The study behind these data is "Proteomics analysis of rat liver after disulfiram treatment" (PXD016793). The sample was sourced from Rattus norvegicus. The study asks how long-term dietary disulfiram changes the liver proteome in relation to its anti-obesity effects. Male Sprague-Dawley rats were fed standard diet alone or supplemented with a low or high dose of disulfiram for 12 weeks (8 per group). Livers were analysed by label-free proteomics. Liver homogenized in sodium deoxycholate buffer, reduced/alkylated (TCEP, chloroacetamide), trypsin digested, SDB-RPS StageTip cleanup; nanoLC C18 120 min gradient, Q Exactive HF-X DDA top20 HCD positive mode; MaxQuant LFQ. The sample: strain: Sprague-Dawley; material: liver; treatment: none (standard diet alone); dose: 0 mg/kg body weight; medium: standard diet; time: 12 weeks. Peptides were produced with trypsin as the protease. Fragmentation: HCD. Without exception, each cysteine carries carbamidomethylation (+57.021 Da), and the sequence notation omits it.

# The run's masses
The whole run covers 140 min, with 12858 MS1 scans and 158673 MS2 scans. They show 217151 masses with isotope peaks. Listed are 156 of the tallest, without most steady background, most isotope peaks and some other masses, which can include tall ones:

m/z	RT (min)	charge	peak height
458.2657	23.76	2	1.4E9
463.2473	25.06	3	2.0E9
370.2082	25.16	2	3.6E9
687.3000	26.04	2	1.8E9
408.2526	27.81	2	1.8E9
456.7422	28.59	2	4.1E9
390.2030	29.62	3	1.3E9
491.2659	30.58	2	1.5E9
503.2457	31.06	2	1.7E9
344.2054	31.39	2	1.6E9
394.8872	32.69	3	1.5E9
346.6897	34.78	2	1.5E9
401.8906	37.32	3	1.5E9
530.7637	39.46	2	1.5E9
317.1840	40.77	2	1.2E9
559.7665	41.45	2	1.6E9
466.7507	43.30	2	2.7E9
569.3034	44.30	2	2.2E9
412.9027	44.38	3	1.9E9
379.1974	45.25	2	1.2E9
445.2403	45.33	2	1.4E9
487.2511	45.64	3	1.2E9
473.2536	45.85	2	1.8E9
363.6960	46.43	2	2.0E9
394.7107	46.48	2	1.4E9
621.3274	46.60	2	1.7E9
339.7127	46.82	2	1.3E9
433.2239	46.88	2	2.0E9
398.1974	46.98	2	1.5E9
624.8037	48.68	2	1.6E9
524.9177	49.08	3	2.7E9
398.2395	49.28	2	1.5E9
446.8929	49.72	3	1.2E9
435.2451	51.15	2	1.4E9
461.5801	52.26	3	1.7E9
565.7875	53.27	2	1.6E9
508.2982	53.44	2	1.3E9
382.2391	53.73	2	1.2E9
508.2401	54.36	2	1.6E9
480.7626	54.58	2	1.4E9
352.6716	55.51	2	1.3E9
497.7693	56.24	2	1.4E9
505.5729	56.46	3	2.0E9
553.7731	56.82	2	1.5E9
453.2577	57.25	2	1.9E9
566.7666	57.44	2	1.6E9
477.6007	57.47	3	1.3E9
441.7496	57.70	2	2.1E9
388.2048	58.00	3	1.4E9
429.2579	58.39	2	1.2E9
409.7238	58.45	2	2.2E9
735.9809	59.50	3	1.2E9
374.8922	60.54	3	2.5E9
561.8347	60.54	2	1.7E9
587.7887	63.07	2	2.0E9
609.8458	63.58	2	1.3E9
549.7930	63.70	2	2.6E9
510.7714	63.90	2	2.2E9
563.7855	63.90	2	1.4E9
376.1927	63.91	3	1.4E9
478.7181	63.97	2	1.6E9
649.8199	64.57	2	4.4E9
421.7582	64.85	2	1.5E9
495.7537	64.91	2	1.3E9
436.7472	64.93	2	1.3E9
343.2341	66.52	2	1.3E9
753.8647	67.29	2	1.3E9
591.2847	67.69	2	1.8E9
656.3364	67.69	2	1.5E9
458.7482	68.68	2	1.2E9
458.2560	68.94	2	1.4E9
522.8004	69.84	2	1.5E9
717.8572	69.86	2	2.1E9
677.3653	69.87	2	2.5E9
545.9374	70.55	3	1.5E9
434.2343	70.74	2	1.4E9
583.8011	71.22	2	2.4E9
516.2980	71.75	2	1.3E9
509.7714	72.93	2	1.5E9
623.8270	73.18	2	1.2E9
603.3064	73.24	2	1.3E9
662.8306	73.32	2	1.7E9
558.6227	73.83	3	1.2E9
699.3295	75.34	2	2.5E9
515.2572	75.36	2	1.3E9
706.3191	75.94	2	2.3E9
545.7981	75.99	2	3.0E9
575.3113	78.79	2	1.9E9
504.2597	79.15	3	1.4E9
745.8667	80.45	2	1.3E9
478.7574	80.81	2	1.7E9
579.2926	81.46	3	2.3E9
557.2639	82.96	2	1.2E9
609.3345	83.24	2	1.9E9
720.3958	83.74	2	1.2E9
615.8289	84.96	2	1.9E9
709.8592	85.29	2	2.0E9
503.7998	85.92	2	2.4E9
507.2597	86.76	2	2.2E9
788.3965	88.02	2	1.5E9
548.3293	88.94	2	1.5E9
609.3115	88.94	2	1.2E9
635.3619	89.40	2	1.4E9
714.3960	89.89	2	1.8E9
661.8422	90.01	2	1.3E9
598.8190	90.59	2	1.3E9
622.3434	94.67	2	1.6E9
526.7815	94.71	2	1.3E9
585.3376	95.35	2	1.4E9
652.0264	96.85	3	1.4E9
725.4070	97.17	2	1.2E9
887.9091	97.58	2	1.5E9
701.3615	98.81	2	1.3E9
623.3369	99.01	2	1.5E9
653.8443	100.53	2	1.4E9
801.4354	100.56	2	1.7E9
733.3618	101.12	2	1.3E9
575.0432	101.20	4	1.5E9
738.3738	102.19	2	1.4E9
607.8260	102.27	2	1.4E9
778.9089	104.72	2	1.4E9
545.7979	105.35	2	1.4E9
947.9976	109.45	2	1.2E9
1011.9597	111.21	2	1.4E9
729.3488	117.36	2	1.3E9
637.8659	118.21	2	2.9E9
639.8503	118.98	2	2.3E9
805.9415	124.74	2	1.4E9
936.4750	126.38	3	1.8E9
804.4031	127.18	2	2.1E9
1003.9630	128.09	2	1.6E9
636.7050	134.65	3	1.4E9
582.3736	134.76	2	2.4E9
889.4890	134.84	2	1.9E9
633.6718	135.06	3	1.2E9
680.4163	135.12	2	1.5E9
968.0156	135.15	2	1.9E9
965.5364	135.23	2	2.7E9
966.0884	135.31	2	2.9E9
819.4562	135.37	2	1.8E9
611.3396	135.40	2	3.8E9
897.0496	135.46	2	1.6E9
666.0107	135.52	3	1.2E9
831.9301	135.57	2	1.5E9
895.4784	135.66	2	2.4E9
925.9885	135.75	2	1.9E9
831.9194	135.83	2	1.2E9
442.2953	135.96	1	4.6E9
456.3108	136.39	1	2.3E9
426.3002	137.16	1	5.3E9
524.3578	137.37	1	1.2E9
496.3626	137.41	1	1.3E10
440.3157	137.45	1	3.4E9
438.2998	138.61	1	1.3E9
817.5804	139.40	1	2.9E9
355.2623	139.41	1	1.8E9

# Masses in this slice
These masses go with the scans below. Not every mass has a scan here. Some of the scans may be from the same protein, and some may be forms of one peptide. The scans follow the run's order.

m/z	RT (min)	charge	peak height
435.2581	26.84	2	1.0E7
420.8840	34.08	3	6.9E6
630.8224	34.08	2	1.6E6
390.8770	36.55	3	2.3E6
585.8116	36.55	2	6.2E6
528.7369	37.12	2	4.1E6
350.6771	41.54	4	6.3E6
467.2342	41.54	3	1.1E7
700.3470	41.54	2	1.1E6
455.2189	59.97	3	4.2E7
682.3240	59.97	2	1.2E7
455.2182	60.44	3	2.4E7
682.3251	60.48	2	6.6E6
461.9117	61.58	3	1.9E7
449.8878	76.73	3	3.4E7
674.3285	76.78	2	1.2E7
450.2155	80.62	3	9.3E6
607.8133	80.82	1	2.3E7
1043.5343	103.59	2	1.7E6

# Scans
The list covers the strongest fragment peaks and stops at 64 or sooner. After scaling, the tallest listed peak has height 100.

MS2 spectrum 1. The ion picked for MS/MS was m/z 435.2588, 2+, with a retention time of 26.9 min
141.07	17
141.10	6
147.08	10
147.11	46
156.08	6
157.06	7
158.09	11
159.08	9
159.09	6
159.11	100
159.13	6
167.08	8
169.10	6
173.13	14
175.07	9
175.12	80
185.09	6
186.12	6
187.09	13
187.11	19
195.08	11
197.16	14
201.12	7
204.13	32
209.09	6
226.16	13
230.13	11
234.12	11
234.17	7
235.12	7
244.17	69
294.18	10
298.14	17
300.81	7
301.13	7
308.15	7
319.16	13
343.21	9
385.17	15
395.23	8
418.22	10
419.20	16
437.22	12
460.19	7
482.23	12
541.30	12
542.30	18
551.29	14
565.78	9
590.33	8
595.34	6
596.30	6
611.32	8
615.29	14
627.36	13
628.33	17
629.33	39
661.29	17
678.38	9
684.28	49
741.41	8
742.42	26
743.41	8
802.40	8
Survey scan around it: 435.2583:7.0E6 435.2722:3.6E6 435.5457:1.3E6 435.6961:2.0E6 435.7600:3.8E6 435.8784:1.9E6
Interpretation: KLSPAEPK
Est. probability: 99%
Identified fragments: 147.11 y1 +K, 244.17 y2 +P, 541.30 y5 +PAE, 628.33 y6 +S, 741.41 y7 +L, 226.16 y2-H2O

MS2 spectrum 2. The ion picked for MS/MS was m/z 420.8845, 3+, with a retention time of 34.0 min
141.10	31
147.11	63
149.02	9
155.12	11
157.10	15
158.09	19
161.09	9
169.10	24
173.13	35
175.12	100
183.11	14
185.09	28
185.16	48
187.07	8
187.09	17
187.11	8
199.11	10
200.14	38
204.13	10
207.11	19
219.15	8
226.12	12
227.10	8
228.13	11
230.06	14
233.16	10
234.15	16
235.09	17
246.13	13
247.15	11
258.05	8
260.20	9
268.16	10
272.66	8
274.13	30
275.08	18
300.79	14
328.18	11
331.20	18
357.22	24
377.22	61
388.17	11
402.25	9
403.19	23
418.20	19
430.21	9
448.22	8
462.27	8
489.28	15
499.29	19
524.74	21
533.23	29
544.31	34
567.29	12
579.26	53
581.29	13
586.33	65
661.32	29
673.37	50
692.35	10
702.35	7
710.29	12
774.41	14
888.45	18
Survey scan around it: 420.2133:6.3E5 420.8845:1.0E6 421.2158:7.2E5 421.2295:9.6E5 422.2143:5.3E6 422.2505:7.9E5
Interpretation: VICNLKDNER
Est. probability: 99%
Identified fragments: 175.12 y1 +R, 418.20 y3 +NE, 533.23 y4 +D, 661.32 y5 +K, 774.41 y6 +L, 888.45 y7 +N, 524.74 y8^2 +C, 581.29 y9^2 +I, 158.09 y1-NH3, 185.16 a2, 388.17 int. ICN

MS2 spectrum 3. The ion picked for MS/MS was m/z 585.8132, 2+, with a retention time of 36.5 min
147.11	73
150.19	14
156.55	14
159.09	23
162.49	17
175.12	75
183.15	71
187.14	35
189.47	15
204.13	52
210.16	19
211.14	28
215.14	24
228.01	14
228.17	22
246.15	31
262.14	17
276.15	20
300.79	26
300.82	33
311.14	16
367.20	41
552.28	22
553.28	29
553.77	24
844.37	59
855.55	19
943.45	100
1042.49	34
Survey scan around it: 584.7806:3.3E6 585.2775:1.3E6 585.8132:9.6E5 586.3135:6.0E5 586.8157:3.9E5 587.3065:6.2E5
Interpretation: KVVYENAYGK
Est. probability: 99%
Identified fragments: 147.11 y1 +K, 204.13 y2 +G, 367.20 y3 +Y, 552.28 y5 +NA, 844.37 y7 +YE, 943.45 y8 +V, 228.17 b2 +KV, 210.16 b2-H2O, 211.14 b2-NH3

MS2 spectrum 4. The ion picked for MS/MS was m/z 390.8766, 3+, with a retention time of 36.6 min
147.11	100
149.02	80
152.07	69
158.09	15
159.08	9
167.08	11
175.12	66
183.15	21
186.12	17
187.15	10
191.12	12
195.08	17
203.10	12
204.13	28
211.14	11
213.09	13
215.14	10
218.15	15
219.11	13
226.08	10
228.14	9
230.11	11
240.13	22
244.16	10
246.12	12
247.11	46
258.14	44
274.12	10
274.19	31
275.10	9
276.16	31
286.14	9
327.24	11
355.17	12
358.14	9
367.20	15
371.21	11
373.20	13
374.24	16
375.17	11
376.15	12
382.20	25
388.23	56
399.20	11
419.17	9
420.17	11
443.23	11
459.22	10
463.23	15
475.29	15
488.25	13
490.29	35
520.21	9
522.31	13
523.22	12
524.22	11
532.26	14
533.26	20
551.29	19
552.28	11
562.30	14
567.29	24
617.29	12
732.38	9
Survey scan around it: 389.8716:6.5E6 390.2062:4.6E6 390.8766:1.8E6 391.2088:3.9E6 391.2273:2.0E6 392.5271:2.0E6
The same neutral mass as scan 3, at another charge and at about the same time. Recurring here: scan 3's y1, y2, y3 and y5.
Interpretation: KVVYENAYGK
Est. probability: 95%
Identified fragments: 147.11 y1 +K, 204.13 y2 +G, 367.20 y3 +Y, 552.28 y5 +NA, 327.24 b3 +KVV, 186.12 y2-H2O, 463.23 y8-H2O^2, 211.14 b2-NH3

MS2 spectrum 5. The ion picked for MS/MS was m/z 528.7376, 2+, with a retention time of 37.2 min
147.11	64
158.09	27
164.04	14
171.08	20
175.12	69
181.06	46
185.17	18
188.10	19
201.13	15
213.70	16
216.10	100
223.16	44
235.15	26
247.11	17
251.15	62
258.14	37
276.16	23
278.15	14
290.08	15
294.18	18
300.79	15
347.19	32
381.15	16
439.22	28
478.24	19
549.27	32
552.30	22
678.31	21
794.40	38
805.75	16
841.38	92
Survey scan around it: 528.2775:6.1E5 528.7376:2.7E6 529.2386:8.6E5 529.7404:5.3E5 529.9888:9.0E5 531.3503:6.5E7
Interpretation: SQYEAMAEK
Est. probability: 99%
Identified fragments: 147.11 y1 +K, 276.16 y2 +E, 347.19 y3 +A, 478.24 y4 +M, 549.27 y5 +A, 678.31 y6 +E, 841.38 y7 +Y, 216.10 b2 +SQ, 258.14 y2-H2O, 188.10 a2

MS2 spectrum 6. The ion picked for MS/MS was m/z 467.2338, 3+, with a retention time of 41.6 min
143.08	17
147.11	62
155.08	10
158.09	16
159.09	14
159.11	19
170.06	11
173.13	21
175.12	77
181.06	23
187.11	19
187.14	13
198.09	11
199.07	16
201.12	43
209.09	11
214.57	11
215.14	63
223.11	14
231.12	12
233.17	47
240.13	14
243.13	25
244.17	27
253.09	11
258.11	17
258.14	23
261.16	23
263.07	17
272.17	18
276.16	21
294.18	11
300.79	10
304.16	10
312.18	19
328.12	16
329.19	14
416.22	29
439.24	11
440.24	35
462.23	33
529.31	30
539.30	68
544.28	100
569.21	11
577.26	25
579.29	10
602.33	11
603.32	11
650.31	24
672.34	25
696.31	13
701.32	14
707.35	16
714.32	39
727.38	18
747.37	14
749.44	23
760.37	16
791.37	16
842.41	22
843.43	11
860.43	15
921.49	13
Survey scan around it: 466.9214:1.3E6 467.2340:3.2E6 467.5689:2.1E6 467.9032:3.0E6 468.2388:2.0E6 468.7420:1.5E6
Interpretation: LEDTVKHDWEK
Est. probability: 99%
Identified fragments: 147.11 y1 +K, 276.16 y2 +E, 462.23 y3 +W, 577.26 y4 +D, 714.32 y5 +H, 842.41 y6 +K, 579.29 y9^2 +DTV, 243.13 b2 +LE, 258.14 y2-H2O, 223.11 y3-NH3^2, 696.31 y5-H2O, 215.14 a2, 159.09 imm. W

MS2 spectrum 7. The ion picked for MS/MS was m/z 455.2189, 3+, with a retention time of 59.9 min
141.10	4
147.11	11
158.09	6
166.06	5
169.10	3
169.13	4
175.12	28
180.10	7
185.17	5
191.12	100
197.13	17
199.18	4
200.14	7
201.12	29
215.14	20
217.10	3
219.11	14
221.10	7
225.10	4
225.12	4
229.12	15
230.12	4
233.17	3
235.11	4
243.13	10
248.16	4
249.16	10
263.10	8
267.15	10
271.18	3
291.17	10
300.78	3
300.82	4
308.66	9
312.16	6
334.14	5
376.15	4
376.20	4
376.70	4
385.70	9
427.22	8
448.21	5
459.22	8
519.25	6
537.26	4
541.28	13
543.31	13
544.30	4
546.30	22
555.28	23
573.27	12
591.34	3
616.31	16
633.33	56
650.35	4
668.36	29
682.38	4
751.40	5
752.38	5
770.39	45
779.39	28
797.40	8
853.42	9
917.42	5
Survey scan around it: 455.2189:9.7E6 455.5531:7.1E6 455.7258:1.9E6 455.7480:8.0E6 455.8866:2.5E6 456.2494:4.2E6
Interpretation: AFDLM[Oxidation]HSGNSIR
Est. probability: 99%
Identified fragments: 175.12 y1 +R, 546.30 y5, 633.33 y6 +S, 770.39 y7 +H, 385.70 y7^2, 917.42 y8 +M[Oxidation], 459.22 y8^2, 573.27 y10^2 +DL, 219.11 b2 +AF, 334.14 b3 +D, 158.09 y1-NH3, 271.18 y2-NH3, 616.31 y6-NH3, 308.66 y6-NH3^2, 752.38 y7-H2O, 376.70 y7-H2O^2, 853.42 y8-CH4SO, 427.22 y8-CH4SO^2, 191.12 a2, 201.12 int. SI, 225.10 int. HS, 229.12 int. DL, 263.10 int. FD

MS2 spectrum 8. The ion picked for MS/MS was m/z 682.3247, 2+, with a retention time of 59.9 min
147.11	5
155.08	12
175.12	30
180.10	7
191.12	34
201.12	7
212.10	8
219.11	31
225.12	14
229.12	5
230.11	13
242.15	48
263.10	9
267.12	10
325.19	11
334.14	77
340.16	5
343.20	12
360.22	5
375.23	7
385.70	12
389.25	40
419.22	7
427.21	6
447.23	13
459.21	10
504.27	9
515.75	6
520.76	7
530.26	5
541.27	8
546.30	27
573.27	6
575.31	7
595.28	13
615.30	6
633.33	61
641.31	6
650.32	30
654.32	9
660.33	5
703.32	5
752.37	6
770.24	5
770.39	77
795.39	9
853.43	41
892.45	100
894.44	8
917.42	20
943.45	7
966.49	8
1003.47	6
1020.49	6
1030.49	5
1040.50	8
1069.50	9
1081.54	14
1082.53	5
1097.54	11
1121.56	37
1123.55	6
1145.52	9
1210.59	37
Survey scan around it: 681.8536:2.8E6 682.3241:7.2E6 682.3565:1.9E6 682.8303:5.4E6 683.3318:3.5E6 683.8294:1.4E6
The same neutral mass as scan 7, in a different charge state and at about the same time. Recurring here: scan 7's y1, y5, y6, y7, y7^2, y8, y8^2 and y10^2.
Interpretation: AFDLM[Oxidation]HSGNSIR
Est. probability: 99%
Identified fragments: 175.12 y1 +R, 375.23 y3 +SI, 546.30 y5 +GN, 633.33 y6 +S, 770.39 y7 +H, 385.70 y7^2, 917.42 y8 +M[Oxidation], 459.21 y8^2, 515.75 y9^2 +L, 1145.52 y10 +D, 573.27 y10^2, 219.11 b2 +AF, 334.14 b3 +D, 447.23 b4 +L, 752.37 y7-H2O, 853.43 y8-CH4SO, 427.21 y8-CH4SO^2, 1081.54 y10-CH4SO, 530.26 b5-CH4SO, 191.12 a2, 650.32 parent-CH4SO^2

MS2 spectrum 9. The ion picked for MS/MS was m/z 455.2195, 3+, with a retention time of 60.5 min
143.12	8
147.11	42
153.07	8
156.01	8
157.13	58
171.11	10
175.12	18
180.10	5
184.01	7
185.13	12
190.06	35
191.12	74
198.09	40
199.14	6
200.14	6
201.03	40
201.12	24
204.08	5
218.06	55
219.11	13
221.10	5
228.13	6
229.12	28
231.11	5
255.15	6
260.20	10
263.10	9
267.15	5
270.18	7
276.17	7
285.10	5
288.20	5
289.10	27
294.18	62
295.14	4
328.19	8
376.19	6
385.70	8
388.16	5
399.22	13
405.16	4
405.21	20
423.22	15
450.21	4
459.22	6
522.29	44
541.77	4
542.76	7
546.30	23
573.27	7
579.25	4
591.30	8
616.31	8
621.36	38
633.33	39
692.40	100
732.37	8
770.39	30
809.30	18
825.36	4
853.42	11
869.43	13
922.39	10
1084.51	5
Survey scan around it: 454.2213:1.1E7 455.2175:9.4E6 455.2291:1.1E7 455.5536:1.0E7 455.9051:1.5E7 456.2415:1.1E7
The same precursor as scan 7. Shared peaks include scan 7's b2, y1, y5, y6, y7, y7^2, y8^2 and y10^2.
Interpretation: AFDLM[Oxidation]HSGNSIR
Est. probability: 99%
Identified fragments: 175.12 y1 +R, 288.20 y2 +I, 546.30 y5 +GNS, 633.33 y6 +S, 770.39 y7 +H, 385.70 y7^2, 459.22 y8^2 +M[Oxidation], 573.27 y10^2 +DL, 219.11 b2 +AF, 616.31 y6-NH3, 450.21 y8-H2O^2, 191.12 a2, 376.19 int. FDL
Apparently also in the isolation window: GCAVVEFK/2 at m/z 455.23, with 147.11 y1, 218.06 b2, 289.10 b3, 294.18 y2, 388.16 b4, 423.22 y3, 522.29 y4, 621.36 y5, 692.40 y6

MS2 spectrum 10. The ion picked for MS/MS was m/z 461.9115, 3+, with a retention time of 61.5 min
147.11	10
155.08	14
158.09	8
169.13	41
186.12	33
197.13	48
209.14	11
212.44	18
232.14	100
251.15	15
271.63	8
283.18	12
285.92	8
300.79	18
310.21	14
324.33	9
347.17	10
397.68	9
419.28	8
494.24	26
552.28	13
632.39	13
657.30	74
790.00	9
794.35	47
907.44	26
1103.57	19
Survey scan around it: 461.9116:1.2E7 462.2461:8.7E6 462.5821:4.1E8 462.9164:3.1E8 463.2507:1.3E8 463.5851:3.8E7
Interpretation: no reliable match

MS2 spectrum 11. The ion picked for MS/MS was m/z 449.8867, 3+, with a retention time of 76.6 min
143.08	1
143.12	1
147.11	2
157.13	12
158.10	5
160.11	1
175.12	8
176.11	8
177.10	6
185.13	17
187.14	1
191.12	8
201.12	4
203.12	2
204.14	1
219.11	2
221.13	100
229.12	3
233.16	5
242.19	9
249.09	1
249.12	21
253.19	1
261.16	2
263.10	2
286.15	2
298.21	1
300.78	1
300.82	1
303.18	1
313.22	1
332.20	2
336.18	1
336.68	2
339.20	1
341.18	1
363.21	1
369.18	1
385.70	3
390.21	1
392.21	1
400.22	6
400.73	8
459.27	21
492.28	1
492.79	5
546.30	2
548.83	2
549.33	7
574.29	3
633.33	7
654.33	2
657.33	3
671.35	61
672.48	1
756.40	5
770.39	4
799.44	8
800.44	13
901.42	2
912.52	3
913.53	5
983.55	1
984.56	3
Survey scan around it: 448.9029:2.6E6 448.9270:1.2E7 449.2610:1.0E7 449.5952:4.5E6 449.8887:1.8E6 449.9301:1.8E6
Compared with scan 8, the neutral mass is about 16.00 Da lighter. The peaks in common include scan 8's b2, y1, y5, y6, y7 and y7^2. Shifted by that mass: scan 8's y8 to 901.42.
Interpretation: AFDLMHSGNSIR
Est. probability: 90%
Identified fragments: 175.12 y1 +R, 546.30 y5, 633.33 y6 +S, 770.39 y7 +H, 385.70 y7^2, 901.42 y8 +M, 219.11 b2 +AF, 191.12 a2

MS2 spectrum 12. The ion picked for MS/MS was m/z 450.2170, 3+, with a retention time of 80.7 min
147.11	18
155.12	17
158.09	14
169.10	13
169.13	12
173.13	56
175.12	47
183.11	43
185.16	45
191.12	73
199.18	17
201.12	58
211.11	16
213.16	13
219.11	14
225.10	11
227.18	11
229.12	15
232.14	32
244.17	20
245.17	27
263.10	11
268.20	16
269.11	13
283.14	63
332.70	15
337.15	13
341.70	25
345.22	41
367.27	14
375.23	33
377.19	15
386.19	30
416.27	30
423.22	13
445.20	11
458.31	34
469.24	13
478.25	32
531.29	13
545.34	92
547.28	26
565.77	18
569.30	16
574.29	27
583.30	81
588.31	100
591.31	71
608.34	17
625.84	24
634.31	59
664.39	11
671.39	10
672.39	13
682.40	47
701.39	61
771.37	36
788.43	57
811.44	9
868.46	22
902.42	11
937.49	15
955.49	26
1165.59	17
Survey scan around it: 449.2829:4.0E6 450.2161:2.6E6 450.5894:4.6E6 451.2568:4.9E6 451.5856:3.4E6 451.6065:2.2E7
Compared with scan 11, the neutral mass is about 0.99 Da heavier. Recurring here: scan 11's b2 and y1. Moved by the same mass, divided by the ion's charge: scan 11's y5 to 547.28, y6 to 634.31, y7 to 771.37, y7^2 to 386.19, y8 to 902.42.
Interpretation: AFDLMHSGN[Deamidated]SIR
Est. probability: 95%
Identified fragments: 175.12 y1 +R, 375.23 y3 +SI, 547.28 y5 +GN[Deamidated], 634.31 y6 +S, 771.37 y7 +H, 386.19 y7^2, 902.42 y8 +M, 565.77 y10^2 +DL, 219.11 b2 +AF, 158.09 y1-NH3, 377.19 y7-H2O^2, 191.12 a2

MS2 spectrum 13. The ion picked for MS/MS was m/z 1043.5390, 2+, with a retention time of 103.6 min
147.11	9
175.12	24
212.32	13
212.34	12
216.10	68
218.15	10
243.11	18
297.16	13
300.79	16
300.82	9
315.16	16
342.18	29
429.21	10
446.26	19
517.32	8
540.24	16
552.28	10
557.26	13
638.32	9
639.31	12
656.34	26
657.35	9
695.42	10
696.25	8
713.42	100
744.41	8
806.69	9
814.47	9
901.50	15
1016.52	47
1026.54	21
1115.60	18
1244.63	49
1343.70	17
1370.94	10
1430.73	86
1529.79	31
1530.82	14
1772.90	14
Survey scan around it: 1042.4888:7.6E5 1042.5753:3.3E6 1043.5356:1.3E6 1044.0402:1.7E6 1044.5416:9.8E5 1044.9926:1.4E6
Interpretation: SQVGGQVSVEVDSTPGIDLAK
Est. probability: 99%
Identified fragments: 147.11 y1 +K, 218.15 y2 +A, 446.26 y4 +DL, 713.42 y7 +PGI, 814.47 y8 +T, 901.50 y9 +S, 1016.52 y10 +D, 1115.60 y11 +V, 1244.63 y12 +E, 1343.70 y13 +V, 1430.73 y14 +S, 1529.79 y15 +V, 216.10 b2 +SQ, 315.16 b3 +V, 429.21 b5 +GG, 557.26 b6 +Q, 656.34 b7 +V, 695.42 y7-H2O, 297.16 b3-H2O, 540.24 b6-NH3, 638.32 b7-H2O, 639.31 b7-NH3, 243.11 int. GGQ, 342.18 int. QVGG

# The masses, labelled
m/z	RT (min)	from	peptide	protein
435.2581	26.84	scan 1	KLSPAEPK	Scamp3
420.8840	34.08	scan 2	VICNLKDNER	Txnrd1
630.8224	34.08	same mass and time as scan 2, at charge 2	VICNLKDNER	Txnrd1
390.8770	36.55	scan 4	KVVYENAYGK	Txnrd1
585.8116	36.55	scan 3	KVVYENAYGK	Txnrd1
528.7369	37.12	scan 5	SQYEAMAEK	Krt19 (or a close relative)
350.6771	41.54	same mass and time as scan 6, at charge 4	LEDTVKHDWEK	Txnrd1
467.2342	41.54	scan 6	LEDTVKHDWEK	Txnrd1
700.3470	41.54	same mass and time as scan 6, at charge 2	LEDTVKHDWEK	Txnrd1
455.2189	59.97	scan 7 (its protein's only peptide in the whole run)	AFDLM[Oxidation]HSGNSIR	Adh5 (rests on one peptide)
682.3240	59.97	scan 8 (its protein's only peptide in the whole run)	AFDLM[Oxidation]HSGNSIR	Adh5 (rests on one peptide)
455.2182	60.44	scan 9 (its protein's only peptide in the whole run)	AFDLM[Oxidation]HSGNSIR	Adh5 (rests on one peptide)
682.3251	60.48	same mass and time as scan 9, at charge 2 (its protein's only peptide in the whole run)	AFDLM[Oxidation]HSGNSIR	Adh5 (rests on one peptide)
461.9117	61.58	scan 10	unknown	-
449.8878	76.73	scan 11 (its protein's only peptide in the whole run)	AFDLMHSGNSIR	Adh5 (rests on one peptide)
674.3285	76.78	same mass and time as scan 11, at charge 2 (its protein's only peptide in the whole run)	AFDLMHSGNSIR	Adh5 (rests on one peptide)
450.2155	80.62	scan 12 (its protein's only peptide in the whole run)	AFDLMHSGN[Deamidated]SIR	Adh5 (rests on one peptide)
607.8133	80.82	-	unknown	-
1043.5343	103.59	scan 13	SQVGGQVSVEVDSTPGIDLAK	Krt19 (or a close relative)

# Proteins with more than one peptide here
- Scans 2, 3, 4 and 6: 3 peptides of Thioredoxin reductase 1, cytoplasmic (Txnrd1, O89049). These scans cover residues 90-100, 124-133 and 425-434 of its 499 residues.
- Scans 5 and 13: 2 peptides of Keratin, type I cytoskeletal 19 (Krt19, Q63279). These scans cover residues 230-250 and 257-265 of its 403 residues.